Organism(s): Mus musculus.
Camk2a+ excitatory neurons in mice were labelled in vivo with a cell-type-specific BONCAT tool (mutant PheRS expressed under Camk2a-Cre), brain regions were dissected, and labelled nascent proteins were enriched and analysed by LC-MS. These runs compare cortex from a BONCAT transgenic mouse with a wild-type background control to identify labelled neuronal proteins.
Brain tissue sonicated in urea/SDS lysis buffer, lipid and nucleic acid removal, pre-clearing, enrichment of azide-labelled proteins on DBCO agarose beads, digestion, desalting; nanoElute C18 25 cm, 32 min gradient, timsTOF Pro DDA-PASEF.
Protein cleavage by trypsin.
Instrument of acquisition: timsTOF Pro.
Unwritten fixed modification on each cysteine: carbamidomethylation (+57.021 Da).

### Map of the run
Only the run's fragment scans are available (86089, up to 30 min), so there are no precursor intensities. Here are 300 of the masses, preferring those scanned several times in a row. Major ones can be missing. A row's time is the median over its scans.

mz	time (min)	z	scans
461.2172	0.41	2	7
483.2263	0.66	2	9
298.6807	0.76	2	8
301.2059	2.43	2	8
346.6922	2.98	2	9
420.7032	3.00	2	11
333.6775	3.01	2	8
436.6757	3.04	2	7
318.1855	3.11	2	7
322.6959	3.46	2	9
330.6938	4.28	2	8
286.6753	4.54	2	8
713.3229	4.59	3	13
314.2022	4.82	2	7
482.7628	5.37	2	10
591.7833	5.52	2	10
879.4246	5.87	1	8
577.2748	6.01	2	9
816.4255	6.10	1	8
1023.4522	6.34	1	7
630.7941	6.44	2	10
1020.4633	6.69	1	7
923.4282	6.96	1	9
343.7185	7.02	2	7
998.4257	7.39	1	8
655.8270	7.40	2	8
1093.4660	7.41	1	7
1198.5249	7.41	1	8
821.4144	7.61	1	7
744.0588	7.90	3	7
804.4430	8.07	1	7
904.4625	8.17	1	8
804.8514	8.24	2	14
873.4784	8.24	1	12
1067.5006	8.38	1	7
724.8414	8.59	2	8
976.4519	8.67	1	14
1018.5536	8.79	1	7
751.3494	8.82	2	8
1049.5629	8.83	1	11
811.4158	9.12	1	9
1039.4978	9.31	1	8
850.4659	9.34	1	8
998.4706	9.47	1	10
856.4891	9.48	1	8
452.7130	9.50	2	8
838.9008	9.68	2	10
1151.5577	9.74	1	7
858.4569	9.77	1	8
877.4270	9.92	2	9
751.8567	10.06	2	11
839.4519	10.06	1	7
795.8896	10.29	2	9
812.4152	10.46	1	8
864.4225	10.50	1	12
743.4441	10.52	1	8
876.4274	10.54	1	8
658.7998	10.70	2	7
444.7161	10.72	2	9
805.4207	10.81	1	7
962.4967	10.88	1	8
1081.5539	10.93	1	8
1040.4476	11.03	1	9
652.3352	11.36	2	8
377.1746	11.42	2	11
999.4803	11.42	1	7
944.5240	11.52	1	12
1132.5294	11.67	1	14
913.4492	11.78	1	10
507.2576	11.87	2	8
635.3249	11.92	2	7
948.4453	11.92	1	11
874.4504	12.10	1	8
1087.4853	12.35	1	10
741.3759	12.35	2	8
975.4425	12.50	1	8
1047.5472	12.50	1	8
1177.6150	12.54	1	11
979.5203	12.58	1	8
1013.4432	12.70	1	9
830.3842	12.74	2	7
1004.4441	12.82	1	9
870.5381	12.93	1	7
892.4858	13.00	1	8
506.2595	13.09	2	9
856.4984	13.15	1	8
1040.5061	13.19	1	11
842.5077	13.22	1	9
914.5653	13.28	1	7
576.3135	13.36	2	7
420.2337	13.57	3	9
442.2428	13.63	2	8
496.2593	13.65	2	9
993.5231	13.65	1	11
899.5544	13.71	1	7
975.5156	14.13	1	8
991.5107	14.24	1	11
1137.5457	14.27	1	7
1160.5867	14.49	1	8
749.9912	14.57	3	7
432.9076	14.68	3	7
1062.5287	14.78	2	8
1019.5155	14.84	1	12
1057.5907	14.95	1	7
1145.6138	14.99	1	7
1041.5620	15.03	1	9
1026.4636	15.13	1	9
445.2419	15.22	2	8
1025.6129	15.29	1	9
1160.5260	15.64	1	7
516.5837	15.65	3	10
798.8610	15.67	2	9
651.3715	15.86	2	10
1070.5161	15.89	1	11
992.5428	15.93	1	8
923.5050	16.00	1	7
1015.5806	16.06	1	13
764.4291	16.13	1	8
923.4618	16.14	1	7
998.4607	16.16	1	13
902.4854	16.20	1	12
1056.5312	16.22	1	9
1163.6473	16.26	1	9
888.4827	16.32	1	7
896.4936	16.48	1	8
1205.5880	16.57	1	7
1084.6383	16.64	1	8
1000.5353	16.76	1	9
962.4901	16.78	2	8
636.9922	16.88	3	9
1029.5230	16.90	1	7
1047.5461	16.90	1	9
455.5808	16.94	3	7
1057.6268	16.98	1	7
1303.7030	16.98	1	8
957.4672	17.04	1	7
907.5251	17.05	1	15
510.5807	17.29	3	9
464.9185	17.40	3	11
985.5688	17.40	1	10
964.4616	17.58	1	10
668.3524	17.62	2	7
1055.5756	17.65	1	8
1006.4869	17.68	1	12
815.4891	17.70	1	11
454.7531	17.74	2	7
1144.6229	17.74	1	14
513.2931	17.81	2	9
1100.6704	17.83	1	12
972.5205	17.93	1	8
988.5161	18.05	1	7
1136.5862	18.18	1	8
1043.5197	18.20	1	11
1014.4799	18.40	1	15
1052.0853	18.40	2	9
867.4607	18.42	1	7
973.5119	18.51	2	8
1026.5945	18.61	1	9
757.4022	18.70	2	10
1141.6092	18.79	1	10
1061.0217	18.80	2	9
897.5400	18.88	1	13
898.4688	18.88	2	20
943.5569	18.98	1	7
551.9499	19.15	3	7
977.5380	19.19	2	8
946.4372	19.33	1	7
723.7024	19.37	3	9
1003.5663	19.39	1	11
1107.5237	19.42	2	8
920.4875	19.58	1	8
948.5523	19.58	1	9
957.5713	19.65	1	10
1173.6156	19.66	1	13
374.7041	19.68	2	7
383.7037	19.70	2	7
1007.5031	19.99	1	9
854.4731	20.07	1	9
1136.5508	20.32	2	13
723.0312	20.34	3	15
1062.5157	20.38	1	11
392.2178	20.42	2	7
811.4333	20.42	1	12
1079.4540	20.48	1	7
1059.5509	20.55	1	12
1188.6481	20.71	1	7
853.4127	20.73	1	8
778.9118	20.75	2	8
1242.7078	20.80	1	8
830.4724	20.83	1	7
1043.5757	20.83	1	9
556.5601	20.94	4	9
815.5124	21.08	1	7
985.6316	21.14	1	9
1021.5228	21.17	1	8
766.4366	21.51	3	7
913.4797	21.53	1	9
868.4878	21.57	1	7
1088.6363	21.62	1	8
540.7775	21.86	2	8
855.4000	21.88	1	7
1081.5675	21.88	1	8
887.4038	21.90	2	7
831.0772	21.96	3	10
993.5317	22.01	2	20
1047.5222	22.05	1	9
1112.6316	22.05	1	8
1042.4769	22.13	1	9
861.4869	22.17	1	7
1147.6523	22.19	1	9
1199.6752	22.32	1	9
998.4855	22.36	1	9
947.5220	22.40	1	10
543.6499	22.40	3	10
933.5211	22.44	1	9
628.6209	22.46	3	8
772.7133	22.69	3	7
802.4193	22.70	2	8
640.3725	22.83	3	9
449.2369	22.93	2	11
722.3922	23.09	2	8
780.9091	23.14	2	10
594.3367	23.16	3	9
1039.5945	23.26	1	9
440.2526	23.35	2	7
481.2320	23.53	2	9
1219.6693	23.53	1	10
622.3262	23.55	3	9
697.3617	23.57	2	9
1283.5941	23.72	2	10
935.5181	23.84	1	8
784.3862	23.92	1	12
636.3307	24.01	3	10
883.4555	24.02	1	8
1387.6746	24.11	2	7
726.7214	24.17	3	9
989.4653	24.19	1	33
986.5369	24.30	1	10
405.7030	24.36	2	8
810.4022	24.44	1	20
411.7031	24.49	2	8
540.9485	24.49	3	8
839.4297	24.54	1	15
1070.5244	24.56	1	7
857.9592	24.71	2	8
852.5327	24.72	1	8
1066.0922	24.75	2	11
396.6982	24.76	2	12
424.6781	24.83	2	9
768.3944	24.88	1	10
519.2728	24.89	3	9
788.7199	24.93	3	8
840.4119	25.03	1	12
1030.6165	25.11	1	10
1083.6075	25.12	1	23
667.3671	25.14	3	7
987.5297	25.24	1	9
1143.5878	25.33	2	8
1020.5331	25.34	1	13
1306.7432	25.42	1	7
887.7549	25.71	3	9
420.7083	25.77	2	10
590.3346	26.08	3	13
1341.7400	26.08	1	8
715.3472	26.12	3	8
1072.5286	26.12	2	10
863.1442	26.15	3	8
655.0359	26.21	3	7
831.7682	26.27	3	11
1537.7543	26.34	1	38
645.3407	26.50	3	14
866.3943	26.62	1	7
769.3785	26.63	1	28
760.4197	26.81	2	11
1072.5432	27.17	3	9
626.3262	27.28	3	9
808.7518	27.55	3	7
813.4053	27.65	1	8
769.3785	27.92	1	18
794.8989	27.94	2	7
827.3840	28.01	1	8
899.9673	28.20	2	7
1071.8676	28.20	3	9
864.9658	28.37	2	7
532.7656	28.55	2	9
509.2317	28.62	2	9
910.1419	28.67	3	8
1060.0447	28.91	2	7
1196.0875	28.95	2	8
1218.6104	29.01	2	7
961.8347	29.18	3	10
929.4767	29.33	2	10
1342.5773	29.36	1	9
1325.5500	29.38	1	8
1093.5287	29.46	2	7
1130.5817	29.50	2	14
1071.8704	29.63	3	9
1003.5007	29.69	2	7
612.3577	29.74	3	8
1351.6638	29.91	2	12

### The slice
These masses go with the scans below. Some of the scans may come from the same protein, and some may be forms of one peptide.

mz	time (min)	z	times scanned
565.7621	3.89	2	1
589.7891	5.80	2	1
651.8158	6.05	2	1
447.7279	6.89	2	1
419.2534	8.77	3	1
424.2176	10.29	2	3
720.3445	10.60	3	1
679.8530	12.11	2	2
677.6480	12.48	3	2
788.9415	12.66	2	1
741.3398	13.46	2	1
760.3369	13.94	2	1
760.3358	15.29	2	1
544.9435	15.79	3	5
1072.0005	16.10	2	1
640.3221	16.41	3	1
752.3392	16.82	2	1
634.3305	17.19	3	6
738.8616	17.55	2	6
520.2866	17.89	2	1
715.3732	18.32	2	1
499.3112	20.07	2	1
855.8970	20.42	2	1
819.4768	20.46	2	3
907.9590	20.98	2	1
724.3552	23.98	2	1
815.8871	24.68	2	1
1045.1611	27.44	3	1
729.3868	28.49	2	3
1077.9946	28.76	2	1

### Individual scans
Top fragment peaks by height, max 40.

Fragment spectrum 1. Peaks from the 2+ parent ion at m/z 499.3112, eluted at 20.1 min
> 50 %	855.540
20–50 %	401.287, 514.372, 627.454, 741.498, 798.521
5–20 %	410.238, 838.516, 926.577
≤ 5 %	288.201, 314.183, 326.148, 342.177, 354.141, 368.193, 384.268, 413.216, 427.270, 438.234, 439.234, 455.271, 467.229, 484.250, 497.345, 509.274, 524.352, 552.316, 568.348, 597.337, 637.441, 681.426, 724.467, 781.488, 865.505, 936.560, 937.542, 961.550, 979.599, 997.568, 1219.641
Ranking:
* AAGGNLLILR [99%]
Source protein: F-box only protein 41 (Fbxo41, Q6NS60)
Peak labels:
855.540: y8
514.372: y4
627.454: y5
798.521: y7
401.287: y3
741.498: y6
926.577: y9
838.516: y8-NH3
288.201: y2
354.141: b5-NH3
342.177: internal-GGNL
724.467: y6-NH3
781.488: y7-NH3
484.250: b6
497.345: y4-NH3
597.337: b7
467.229: b6-NH3

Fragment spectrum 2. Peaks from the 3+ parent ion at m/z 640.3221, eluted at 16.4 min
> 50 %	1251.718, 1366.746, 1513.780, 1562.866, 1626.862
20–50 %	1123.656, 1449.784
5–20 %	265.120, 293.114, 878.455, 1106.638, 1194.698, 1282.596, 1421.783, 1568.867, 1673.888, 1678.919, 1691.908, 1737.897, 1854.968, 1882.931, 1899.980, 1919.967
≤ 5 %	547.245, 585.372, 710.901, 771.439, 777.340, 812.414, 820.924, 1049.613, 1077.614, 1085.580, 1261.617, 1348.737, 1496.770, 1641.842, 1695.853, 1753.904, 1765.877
Ranking:
* YEIM[Oxidation]DGAPVRGESIPIR [90%]
Source protein: Vacuolar protein sorting-associated protein 26B (Vps26b, Q8C0E2)
Peak labels:
1513.780: y14
1626.862: y15
1366.746: y13
1562.866: y15-CH4SO
1251.718: y12
1449.784: y14-CH4SO
1123.656: y10
878.455: y16 2+
1691.908: y16-CH4SO
293.114: b2
1194.698: y11
1106.638: y10-NH3
1737.897: y16-H2O
265.120: a2
585.372: y5
771.439: y7
1348.737: y13-H2O

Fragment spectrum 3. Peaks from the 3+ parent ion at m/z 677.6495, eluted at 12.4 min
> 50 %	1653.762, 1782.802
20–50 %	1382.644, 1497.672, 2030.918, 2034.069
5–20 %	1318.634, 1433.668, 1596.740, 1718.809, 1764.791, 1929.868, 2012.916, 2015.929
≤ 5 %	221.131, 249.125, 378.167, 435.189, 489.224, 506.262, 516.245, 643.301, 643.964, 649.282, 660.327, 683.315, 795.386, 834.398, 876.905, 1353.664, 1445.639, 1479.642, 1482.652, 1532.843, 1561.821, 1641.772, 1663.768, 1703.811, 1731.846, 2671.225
Ranking:
* TFEGVDPQNTSM[Oxidation]RDVYR [99%]
Source protein: Rab GDP dissociation inhibitor alpha (Gdi1, P50396)
Peak labels:
1782.802: y15
1653.762: y14
1382.644: y11
1497.672: y12
2030.918: parent
1718.809: y15-CH4SO
1764.791: y15-H2O
1596.740: y13
1929.868: y16
1433.668: y12-CH4SO
378.167: b3
643.301: y10 2+
249.125: b2
221.131: a2
1479.642: b13
516.245: b5-H2O
435.189: b4
643.964: y16 3+
683.315: y11-NH3 2+
649.282: b6

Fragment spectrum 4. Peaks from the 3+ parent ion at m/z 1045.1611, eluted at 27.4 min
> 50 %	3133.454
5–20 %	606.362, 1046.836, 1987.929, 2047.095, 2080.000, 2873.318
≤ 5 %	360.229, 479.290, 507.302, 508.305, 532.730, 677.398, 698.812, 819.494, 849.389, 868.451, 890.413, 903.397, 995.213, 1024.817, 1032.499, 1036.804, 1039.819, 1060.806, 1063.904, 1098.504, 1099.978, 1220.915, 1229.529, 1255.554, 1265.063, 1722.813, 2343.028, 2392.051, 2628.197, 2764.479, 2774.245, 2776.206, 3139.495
Ranking:
* FLVFVANFDENDPKTFEGVDPQNTSM[Oxidation]R [90%]
Source protein: Rab GDP dissociation inhibitor alpha (Gdi1, P50396)
Peak labels:
3133.454: parent
2873.318: y25
606.362: b5
1722.813: y15
2774.245: y24
360.229: b3
849.389: y7
2343.028: y20
677.398: b6
698.812: y12 2+
507.302: b4
1255.554: y22-H2O 2+

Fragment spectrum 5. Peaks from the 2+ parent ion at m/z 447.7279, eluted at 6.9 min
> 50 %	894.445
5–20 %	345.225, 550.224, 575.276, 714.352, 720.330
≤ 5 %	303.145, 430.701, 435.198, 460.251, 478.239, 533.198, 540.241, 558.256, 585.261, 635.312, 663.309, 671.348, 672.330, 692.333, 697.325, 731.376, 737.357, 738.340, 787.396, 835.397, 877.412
Ranking:
* YRLDDGR [60%]
* YRDLDGR [30%]
Source protein: Nischarin (Nisch, Q80TM9), if the peptide is right
Peak labels under the best match:
894.445: parent
575.276: y5
714.352: y6-NH3
720.330: b6
663.309: b5
303.145: b2-NH3
558.256: y5-NH3
731.376: y6
692.333: a6
635.312: a5

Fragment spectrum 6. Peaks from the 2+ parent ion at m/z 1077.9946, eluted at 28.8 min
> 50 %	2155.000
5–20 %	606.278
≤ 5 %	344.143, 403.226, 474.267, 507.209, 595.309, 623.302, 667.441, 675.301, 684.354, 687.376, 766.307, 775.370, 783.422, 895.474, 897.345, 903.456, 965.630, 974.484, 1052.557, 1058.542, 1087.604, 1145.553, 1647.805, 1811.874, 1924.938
Ranking:
* [Formyl]-SDIYVCMISYAHNVAAQGK [90%]
Source protein: Rab GDP dissociation inhibitor alpha (Gdi1, P50396)
Peak labels:
2155.000: parent
606.278: b5
507.209: b4
766.307: b6
1058.542: y10
687.376: y7
1924.938: y17
775.370: y14 2+
897.345: b7
344.143: b3
895.474: y9
403.226: y4
1145.553: y11
1811.874: y16
474.267: y5

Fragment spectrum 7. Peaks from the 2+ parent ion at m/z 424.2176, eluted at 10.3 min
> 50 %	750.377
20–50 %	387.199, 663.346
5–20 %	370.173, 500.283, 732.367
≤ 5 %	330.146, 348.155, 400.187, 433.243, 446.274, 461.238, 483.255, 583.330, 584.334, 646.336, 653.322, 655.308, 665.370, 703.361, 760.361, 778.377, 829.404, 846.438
Ranking:
* PSYIPDR [99%]
Source protein: Rab GDP dissociation inhibitor alpha (Gdi1, P50396)
Peak labels:
750.377: y6
663.346: y5
387.199: y3
500.283: y4
370.173: y3-NH3
732.367: y6-H2O
330.146: b3-H2O
348.155: b3
655.308: b6-H2O
433.243: a4
483.255: y4-NH3
461.238: b4

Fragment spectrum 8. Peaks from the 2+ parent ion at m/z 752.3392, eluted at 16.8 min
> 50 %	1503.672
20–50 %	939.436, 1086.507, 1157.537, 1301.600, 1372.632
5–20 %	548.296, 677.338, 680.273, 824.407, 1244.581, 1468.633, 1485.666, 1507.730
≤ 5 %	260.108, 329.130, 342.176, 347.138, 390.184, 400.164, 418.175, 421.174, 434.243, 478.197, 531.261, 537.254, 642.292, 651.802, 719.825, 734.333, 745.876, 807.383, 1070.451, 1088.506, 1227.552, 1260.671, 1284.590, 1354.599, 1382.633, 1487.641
Ranking:
* MAGSAFDFENMKR [99%]
Source protein: Rab GDP dissociation inhibitor alpha (Gdi1, P50396)
Peak labels:
1503.672: parent
1301.600: y11
1372.632: y12
939.436: y7
1086.507: y8
1157.537: y9
824.407: y6
1244.581: y10
677.338: y5
680.273: b7
548.296: y4
1354.599: y12-H2O
418.175: b5
531.261: y4-NH3
400.164: b5-H2O
642.292: y11-H2O 2+
329.130: b4-H2O
260.108: b3
390.184: a5
1227.552: y10-NH3
347.138: b4
1284.590: y11-NH3
421.174: internal-SAFD
807.383: y6-NH3

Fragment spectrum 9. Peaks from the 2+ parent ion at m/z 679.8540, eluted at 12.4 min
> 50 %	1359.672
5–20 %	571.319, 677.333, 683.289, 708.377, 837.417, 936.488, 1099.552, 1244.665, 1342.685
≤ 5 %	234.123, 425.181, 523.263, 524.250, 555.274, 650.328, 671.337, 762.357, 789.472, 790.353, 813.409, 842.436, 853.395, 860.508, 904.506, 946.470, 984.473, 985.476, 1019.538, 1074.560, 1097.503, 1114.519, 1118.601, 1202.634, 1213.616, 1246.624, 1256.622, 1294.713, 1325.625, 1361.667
Ranking:
* DNRIEQLDEVK [60%]
Source protein: Nischarin (Nisch, Q80TM9), if the peptide is right
Peak labels:
985.476: b8 iso1
984.473: b8
671.337: parent-NH3 2+
842.436: y7-H2O
Likely also present: NFYVEHPEVAR/2 at m/z 680.83, with b3 425.181, b4 524.250, y5 571.319, y6 708.377, b6 790.353, y7 837.417, y8 936.488, y9 1099.552, y10 1246.624

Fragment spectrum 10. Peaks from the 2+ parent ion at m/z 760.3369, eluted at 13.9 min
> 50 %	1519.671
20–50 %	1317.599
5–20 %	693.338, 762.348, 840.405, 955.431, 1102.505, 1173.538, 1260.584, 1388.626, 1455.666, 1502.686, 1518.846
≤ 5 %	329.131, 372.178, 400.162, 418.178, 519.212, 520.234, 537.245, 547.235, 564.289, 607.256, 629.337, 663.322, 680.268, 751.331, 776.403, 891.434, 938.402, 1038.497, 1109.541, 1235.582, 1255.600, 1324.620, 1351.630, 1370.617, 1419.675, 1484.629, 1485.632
Compared with scan 8, the neutral mass is about 16.00 Da heavier. Recurring here: that scan's b5 and b7. Shifted by that mass: scan 8's y4 to 564.289, y5 to 693.338, y6 to 840.405, y7 to 955.431, y8 to 1102.505.
Ranking:
* MAGSAFDFENM[Oxidation]KR [99%]
Source protein: Rab GDP dissociation inhibitor alpha (Gdi1, P50396)
Peak labels:
1519.671: parent
1317.599: y11
1388.626: y12
1102.505: y8
955.431: y7
840.405: y6
1173.538: y9
1260.584: y10
693.338: y5
776.403: y6-CH4SO
564.289: y4
751.331: parent-H2O 2+
680.268: b7
891.434: y7-CH4SO
418.178: b5
1038.497: y8-CH4SO
1109.541: y9-CH4SO
329.131: b4-H2O
938.402: y7-NH3
547.235: b6-H2O
1370.617: y12-H2O
400.162: b5-H2O
629.337: y5-CH4SO

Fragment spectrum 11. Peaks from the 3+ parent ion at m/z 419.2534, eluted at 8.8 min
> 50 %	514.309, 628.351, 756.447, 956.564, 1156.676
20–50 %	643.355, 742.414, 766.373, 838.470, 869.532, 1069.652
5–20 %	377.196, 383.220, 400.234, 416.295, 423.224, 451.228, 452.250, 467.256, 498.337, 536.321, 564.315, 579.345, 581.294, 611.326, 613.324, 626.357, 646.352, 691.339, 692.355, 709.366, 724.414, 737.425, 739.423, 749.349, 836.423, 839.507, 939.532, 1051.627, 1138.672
Ranking:
* VSLSLKNPNKR [99%]
Source protein: Vacuolar protein sorting-associated protein 26B (Vps26b, Q8C0E2)
Peak labels:
1156.676: y10
956.564: y8
628.351: y5
756.447: y6
514.309: y4
869.532: y7
1069.652: y9
939.532: y8-NH3
1138.672: y10-H2O
611.326: y5-NH3
739.423: y6-NH3
1051.627: y9-H2O
839.507: b8
400.234: y3-NH3

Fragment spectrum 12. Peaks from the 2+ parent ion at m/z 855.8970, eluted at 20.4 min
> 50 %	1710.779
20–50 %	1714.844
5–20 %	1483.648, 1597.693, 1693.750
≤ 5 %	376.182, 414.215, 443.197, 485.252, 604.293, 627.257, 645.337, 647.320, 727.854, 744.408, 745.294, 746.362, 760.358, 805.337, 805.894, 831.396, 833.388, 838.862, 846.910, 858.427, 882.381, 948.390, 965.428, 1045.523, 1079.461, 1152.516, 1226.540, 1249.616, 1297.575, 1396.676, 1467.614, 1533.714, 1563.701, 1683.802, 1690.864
Ranking:
* LNWAVNMYDLDGDGK [75%]
Peak labels:
1710.779: parent
1483.648: y13
1597.693: y14
1226.540: y11
414.215: b3
604.293: y6
376.182: y4
485.252: b4
1297.575: y12
882.381: y8

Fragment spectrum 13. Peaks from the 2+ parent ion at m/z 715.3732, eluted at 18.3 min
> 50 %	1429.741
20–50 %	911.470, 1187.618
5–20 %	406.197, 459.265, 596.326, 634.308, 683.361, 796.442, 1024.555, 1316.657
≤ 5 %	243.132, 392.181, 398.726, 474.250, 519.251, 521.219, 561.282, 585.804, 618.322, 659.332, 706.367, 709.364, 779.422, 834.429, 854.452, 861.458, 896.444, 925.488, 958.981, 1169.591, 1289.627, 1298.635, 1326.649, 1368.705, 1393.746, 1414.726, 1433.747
Ranking:
* IEYLDLSHNGLR [99%]
Source protein: Nischarin (Nisch, Q80TM9)
Peak labels:
1429.741: parent
1187.618: y10
911.470: y8
683.361: y6
1316.657: y11
1024.555: y9
796.442: y7
406.197: b3
634.308: b5
596.326: y5
459.265: y4
243.132: b2
392.181: internal-YLD
1298.635: y11-H2O
706.367: parent-H2O 2+
398.726: y7 2+
585.804: y10-NH3 2+
834.429: b7
779.422: y7-NH3
Likely also present: ARPFPDGLAEDIDKGEVSAR/3 at m/z 715.03, with y6 618.322, b8 854.452, b9 925.488, y12 1289.627

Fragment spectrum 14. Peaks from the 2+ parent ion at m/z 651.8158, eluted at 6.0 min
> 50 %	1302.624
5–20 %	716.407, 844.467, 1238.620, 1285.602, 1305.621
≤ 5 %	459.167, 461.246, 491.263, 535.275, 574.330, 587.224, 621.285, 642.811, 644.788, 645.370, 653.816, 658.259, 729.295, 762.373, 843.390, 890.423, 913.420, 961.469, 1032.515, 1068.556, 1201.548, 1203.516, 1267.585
Ranking:
* SM[Oxidation]SHQAAIASQR [99%]
Source protein: Vacuolar protein sorting-associated protein 26B (Vps26b, Q8C0E2)
Peak labels:
1302.624: parent
844.467: y8
716.407: y7
645.370: y6
1068.556: y10
574.330: y5
587.224: b5
461.246: y4
491.263: y9 2+
642.811: parent-H2O 2+
913.420: b9
658.259: b6
729.295: b7
459.167: b4

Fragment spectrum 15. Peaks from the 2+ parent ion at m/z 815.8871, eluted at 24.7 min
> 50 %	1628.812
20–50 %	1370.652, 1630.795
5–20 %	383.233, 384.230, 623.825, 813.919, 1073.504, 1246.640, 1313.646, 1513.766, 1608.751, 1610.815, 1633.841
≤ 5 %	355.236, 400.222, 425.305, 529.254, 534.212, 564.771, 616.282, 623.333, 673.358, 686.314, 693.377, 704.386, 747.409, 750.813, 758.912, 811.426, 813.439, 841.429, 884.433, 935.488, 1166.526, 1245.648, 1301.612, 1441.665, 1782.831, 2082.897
Ranking: none found

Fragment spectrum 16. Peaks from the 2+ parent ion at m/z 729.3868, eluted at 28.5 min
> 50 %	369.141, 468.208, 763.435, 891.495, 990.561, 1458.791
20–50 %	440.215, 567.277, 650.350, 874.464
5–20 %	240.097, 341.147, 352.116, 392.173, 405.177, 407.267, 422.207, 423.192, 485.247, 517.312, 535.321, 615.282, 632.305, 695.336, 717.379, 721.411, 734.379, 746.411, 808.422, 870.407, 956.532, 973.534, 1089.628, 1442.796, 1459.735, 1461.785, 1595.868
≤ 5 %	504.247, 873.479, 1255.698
Ranking:
* [Gln->pyro-Glu]-QQEVVQIDQFLK [99%]
Source protein: F-box only protein 41 (Fbxo41, Q6NS60)
Peak labels:
990.561: y8
891.495: y7
468.208: b4
369.141: b3
763.435: y6
650.350: y5
440.215: a4
874.464: y7-NH3
567.277: b5
535.321: y4
240.097: b2
407.267: y3
341.147: a3
1089.628: y9
746.411: y6-NH3
808.422: b7
352.116: b3-NH3
973.534: y8-NH3
695.336: b6
517.312: y4-H2O
504.247: internal-IDQF
873.479: y7-H2O

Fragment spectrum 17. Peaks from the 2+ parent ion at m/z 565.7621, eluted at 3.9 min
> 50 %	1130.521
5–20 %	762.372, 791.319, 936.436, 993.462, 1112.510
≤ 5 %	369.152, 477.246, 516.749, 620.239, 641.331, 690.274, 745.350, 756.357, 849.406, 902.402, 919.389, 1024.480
Ranking:
* HGSSPSTGASSR [90%]
Source protein: F-box only protein 41 (Fbxo41, Q6NS60)
Peak labels:
1130.521: parent
936.436: y10
762.372: y8
993.462: y11
849.406: y9
369.152: b4
745.350: y8-NH3
477.246: y5

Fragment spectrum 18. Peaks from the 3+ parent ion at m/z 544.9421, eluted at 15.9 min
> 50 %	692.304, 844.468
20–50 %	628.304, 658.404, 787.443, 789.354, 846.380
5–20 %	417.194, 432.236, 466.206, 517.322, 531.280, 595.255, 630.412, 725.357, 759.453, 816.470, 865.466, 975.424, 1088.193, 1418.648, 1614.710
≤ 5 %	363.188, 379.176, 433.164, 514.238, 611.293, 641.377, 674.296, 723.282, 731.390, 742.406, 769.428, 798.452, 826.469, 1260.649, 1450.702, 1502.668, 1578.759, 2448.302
Ranking:
* RFQILEGPPESM[Oxidation]GR [99%]
Source protein: Rab GDP dissociation inhibitor alpha (Gdi1, P50396)
Peak labels:
844.468: b7
692.304: y6
789.354: y7
658.404: b5
787.443: b6
846.380: y8
628.304: y6-CH4SO
975.424: y9
595.255: y5
432.236: b3
759.453: a6
816.470: a7
630.412: a5
466.206: y4
725.357: y7-CH4SO
826.469: b7-H2O
379.176: y3
674.296: y6-H2O
769.428: b6-H2O
641.377: b5-NH3

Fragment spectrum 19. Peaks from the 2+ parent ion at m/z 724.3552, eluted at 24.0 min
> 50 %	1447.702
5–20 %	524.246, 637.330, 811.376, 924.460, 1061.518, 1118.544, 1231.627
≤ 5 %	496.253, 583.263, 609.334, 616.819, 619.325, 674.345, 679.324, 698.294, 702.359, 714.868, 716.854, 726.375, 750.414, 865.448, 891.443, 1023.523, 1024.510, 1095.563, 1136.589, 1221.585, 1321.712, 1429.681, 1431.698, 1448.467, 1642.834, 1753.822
Ranking:
* TDLGHILDFTCR [99%]
Source protein: Nischarin (Nisch, Q80TM9)
Peak labels:
1447.702: parent
811.376: y6
924.460: y7
1231.627: y10
1118.544: y9
1061.518: y8
524.246: b5
637.330: b6
496.253: a5
583.263: y4
698.294: y5
865.448: b8
750.414: b7
609.334: a6
619.325: b6-H2O

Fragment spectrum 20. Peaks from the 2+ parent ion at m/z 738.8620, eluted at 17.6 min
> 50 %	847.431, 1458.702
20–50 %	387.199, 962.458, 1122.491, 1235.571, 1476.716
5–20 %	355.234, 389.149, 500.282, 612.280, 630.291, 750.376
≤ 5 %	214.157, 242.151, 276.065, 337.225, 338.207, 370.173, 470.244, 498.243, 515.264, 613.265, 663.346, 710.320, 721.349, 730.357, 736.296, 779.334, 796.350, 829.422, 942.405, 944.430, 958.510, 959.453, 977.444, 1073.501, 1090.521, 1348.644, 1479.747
Compared with scan 7, this peptide measures about 629.29 Da heavier. Shared peaks include that scan's y3, y4, y5 and y6. Shifted by that mass: that scan's b3 to 977.444 (b8 here), b4 to 1090.521 (b9 here).
Ranking:
* QLICDPSYIPDR [99%]
Source protein: Rab GDP dissociation inhibitor alpha (Gdi1, P50396)
Peak labels:
847.431: y7
1476.716: parent
1122.491: y9
387.199: y3
1235.571: y10
962.458: y8
500.282: y4
612.280: b5-H2O
630.291: b5
355.234: b3
750.376: y6
389.149: internal-ICD
663.346: y5
1090.521: b9
977.444: b8
242.151: b2
338.207: b3-NH3
613.265: b5-NH3
515.264: b4
276.065: internal-CD
214.157: a2
710.320: b6-NH3
498.243: b4-NH3
829.422: y7-H2O
337.225: b3-H2O
1073.501: b9-NH3
370.173: y3-NH3

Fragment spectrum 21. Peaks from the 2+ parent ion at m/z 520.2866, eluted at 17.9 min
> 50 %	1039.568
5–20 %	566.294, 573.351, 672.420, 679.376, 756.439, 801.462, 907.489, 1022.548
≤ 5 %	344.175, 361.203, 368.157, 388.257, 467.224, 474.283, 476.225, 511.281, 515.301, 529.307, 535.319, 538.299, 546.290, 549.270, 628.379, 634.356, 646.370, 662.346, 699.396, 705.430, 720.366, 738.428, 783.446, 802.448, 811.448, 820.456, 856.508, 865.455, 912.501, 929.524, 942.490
Ranking: unassigned

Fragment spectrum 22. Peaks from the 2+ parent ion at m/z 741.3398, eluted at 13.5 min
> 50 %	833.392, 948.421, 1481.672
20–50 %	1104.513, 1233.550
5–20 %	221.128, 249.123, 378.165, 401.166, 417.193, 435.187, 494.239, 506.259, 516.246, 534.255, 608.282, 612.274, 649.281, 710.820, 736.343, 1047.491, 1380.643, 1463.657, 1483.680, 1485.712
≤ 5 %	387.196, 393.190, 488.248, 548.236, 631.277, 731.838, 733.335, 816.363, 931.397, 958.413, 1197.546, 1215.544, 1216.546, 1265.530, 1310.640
Compared with scan 3, this peptide measures about 549.26 Da lighter. Recurring here: that scan's b2, b3, b4 and b6. Moved by the same mass: scan 3's y11 to 833.392 (y7 here), y12 to 948.421 (y8 here), y13 to 1047.491 (y9 here), y14 to 1104.513 (y10 here), y15 to 1233.550 (y11 here).
Ranking:
* TFEGVDPQNTSMR [99%]
Source protein: Rab GDP dissociation inhibitor alpha (Gdi1, P50396)
Peak labels:
833.392: y7
948.421: y8
1481.672: parent
1233.550: y11
1104.513: y10
649.281: b6
506.259: a5
534.255: b5
435.187: b4
378.165: b3
608.282: y5
401.166: internal-EGVD
1047.491: y9
516.246: b5-H2O
221.128: a2
494.239: y4
736.343: y6
249.123: b2
816.363: y7-NH3
631.277: b6-H2O
931.397: y8-NH3
1216.546: y11-H2O iso1
1215.544: y11-H2O
393.190: y3

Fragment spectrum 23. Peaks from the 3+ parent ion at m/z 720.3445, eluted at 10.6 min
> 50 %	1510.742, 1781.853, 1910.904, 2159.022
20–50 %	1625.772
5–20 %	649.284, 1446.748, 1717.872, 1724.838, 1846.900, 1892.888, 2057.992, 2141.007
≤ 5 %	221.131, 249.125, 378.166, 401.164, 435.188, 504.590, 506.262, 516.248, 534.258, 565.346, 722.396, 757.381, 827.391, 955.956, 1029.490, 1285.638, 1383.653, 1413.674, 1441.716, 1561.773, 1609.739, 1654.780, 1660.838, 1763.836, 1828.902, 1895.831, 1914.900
Against scan 3, the neutral mass is about 128.09 Da heavier. Recurring here: scan 3's b2, b3, b4 and b6. Shifted by that mass: that scan's y11 to 1510.742 (y12 here), y12 to 1625.772 (y13 here), y13 to 1724.838 (y14 here), y14 to 1781.853 (y15 here), y15 to 1910.904 (y16 here).
Ranking:
* TFEGVDPQNTSM[Oxidation]RDVYRK [99%]
Source protein: Rab GDP dissociation inhibitor alpha (Gdi1, P50396)
Peak labels:
1910.904: y16
1781.853: y15
1510.742: y12
2159.022: parent
1625.772: y13
1892.888: y16-H2O
1446.748: y12-CH4SO
1724.838: y14
1846.900: y16-CH4SO
1717.872: y15-CH4SO
649.284: b6
249.125: b2
1561.773: y13-CH4SO
221.131: a2
506.262: a5
378.166: b3
534.258: b5
1763.836: y15-H2O
955.956: y16 2+
435.188: b4
1285.638: y10
1029.490: y17 2+
565.346: y4
516.248: b5-H2O
1660.838: y14-CH4SO
401.164: internal-EGVD

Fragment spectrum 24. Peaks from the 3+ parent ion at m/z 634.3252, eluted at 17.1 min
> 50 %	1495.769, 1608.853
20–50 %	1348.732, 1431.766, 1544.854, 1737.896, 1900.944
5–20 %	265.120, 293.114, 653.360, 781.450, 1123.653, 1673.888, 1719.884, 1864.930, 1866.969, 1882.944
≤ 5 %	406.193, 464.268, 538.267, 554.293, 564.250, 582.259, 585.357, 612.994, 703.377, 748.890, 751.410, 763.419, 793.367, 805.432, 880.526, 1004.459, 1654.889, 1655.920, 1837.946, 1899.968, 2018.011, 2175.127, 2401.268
Ranking: none found

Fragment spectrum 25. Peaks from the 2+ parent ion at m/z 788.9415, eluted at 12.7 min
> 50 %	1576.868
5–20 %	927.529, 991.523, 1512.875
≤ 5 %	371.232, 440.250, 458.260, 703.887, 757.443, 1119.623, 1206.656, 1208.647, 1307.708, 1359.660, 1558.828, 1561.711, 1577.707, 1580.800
Ranking:
* GLVTSKPTLATM[Oxidation]SVR [90%]
Source protein: Nischarin (Nisch, Q80TM9)
Peak labels:
1576.868: parent
991.523: y9
927.529: y9-CH4SO
1307.708: y12
371.232: b4
440.250: b5-H2O
1119.623: y10
703.887: y13 2+
1206.656: y11
458.260: b5

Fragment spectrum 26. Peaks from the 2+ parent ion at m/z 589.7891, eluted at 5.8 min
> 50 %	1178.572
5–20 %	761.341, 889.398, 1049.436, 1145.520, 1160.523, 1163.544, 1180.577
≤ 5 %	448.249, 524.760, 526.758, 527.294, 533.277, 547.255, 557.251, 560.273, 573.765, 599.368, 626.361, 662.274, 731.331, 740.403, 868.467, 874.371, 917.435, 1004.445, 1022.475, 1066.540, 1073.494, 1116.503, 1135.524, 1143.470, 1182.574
Ranking:
* RETQTDSVSR [90%]
Source protein: Protein phosphatase 1 regulatory subunit 12A (Ppp1r12a, Q9DBR7)
Peak labels:
1178.572: parent
731.331: b6
1004.445: b9
448.249: y4
917.435: b8
1022.475: y9

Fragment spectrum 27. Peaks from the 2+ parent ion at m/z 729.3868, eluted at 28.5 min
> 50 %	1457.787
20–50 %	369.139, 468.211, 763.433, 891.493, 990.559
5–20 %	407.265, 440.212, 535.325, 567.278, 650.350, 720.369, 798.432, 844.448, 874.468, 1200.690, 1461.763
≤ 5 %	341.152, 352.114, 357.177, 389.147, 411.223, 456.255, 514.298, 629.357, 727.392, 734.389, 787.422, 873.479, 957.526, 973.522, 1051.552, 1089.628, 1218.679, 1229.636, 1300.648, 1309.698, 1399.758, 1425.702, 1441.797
Same precursor as scan 16 and at about the same time. Shared peaks include scan 16's b5, y3, y4, y5, y6, y7, y8 and y9.
Ranking:
* [Gln->pyro-Glu]-QQEVVQIDQFLK [99%]
Source protein: F-box only protein 41 (Fbxo41, Q6NS60)
Peak labels:
891.493: y7
990.559: y8
763.433: y6
468.211: b4
369.139: b3
650.350: y5
874.468: y7-NH3
440.212: a4
535.325: y4
407.265: y3
567.278: b5
1089.628: y9
873.479: y7-H2O
352.114: b3-NH3
1218.679: y10
357.177: internal-QEV

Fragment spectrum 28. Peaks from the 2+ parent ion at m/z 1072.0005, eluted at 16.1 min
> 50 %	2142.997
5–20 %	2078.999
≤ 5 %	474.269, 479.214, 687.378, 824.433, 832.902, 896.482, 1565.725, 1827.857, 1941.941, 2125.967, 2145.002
Ranking:
* SDIYVCM[Oxidation]ISYAHNVAAQGK [90%]
Source protein: Rab GDP dissociation inhibitor alpha (Gdi1, P50396)
Peak labels:
2142.997: parent
1827.857: y16
1565.725: y14
824.433: y8
832.902: y15 2+
687.378: y7
479.214: b4
474.269: y5

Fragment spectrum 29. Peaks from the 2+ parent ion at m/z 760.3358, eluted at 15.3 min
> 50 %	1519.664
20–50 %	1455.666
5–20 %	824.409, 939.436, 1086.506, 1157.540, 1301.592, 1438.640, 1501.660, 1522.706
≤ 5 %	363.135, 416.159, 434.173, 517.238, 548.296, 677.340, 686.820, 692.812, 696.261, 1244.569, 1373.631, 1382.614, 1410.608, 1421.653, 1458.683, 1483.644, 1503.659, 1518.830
Relative to scan 8, this peptide measures about 15.99 Da heavier. Recurring here: scan 8's y4, y5, y6, y7, y8, y9, y10 and y11. Shifted by that mass: that scan's b4 to 363.135, b5 to 434.173, b7 to 696.261.
Ranking:
* M[Oxidation]AGSAFDFENMKR [99%]
Source protein: Rab GDP dissociation inhibitor alpha (Gdi1, P50396)
Peak labels:
1519.664: parent
1301.592: y11
1086.506: y8
939.436: y7
824.409: y6
1157.540: y9
1244.569: y10
677.340: y5
548.296: y4
696.261: b7
416.159: b5-H2O
363.135: b4
686.820: y12 2+
434.173: b5
517.238: b6-CH4SO

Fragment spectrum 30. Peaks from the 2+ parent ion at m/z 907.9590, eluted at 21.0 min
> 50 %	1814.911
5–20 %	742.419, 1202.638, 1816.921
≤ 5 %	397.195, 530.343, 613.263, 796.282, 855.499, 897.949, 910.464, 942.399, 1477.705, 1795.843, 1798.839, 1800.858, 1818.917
Ranking:
* [Gln->pyro-Glu]-QLICDPSYIPDRVQK [90%]
Source protein: Rab GDP dissociation inhibitor alpha (Gdi1, P50396)
Peak labels:
1814.911: parent
1202.638: y10
742.419: y6
855.499: y7
613.263: b5
1477.705: y12
530.343: y4
942.399: b8-H2O

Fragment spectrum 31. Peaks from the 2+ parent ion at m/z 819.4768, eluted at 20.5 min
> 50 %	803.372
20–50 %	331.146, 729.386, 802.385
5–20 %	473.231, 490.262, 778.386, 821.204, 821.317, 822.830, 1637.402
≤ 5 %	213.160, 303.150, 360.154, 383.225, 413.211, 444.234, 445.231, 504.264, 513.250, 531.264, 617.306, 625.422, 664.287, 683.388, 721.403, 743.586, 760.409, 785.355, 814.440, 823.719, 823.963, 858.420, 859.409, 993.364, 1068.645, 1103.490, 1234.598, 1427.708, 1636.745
Ranking: none found

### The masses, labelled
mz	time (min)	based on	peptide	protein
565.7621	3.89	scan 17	HGSSPSTGASSR	Fbxo41
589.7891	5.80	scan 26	RETQTDSVSR	Ppp1r12a
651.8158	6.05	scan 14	SM[Oxidation]SHQAAIASQR	Vps26b
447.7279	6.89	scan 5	YRLDDGR (uncertain)	Nisch, if the peptide is right
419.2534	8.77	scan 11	VSLSLKNPNKR	Vps26b
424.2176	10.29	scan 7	PSYIPDR	Gdi1
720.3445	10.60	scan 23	TFEGVDPQNTSM[Oxidation]RDVYRK	Gdi1
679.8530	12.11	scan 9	DNRIEQLDEVK (uncertain)	Nisch, if the peptide is right
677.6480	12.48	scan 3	TFEGVDPQNTSM[Oxidation]RDVYR	Gdi1
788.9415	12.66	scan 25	GLVTSKPTLATM[Oxidation]SVR	Nisch
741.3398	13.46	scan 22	TFEGVDPQNTSMR	Gdi1
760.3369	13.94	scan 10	MAGSAFDFENM[Oxidation]KR	Gdi1
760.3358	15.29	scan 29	M[Oxidation]AGSAFDFENMKR	Gdi1
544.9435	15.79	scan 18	RFQILEGPPESM[Oxidation]GR	Gdi1
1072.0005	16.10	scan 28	SDIYVCM[Oxidation]ISYAHNVAAQGK	Gdi1
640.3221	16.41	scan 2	YEIM[Oxidation]DGAPVRGESIPIR	Vps26b
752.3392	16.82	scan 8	MAGSAFDFENMKR	Gdi1
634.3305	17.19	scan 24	unknown	-
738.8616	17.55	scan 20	QLICDPSYIPDR	Gdi1
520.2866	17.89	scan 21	unknown	-
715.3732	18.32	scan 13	IEYLDLSHNGLR	Nisch
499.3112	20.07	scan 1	AAGGNLLILR	Fbxo41
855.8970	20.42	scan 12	LNWAVNMYDLDGDGK (uncertain)	-
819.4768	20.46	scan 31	unknown	-
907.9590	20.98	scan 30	[Gln->pyro-Glu]-QLICDPSYIPDRVQK	Gdi1
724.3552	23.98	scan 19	TDLGHILDFTCR	Nisch
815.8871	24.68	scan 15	unknown	-
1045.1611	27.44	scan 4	FLVFVANFDENDPKTFEGVDPQNTSM[Oxidation]R	Gdi1
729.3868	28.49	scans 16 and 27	[Gln->pyro-Glu]-QQEVVQIDQFLK	Fbxo41
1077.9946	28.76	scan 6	[Formyl]-SDIYVCMISYAHNVAAQGK	Gdi1

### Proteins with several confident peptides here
- Scans 1, 16, 17 and 27: 3 peptides of F-box only protein 41 (Fbxo41, Q6NS60). These scans cover residues 299-310, 393-404 and 652-661 of its 873 residues.
- Scans 2, 11 and 14: 3 peptides of Vacuolar protein sorting-associated protein 26B (Vps26b, Q8C0E2). These scans cover residues 50-60, 231-247 and 302-313 of its 336 residues.
- Scans 3, 4, 6, 7, 8, 10, 18, 20, 22, 23, 28, 29 and 30: 10 peptides of Rab GDP dissociation inhibitor alpha (Gdi1, P50396). These scans cover residues 55-68, 143-174, 279-293, 330-348 and 424-436 of its 447 residues.
- Scans 13, 19 and 25: 3 peptides of Nischarin (Nisch, Q80TM9). These scans cover residues 176-187, 235-249 and 314-325 of its 1593 residues. Scans 5 and 9 may belong here too.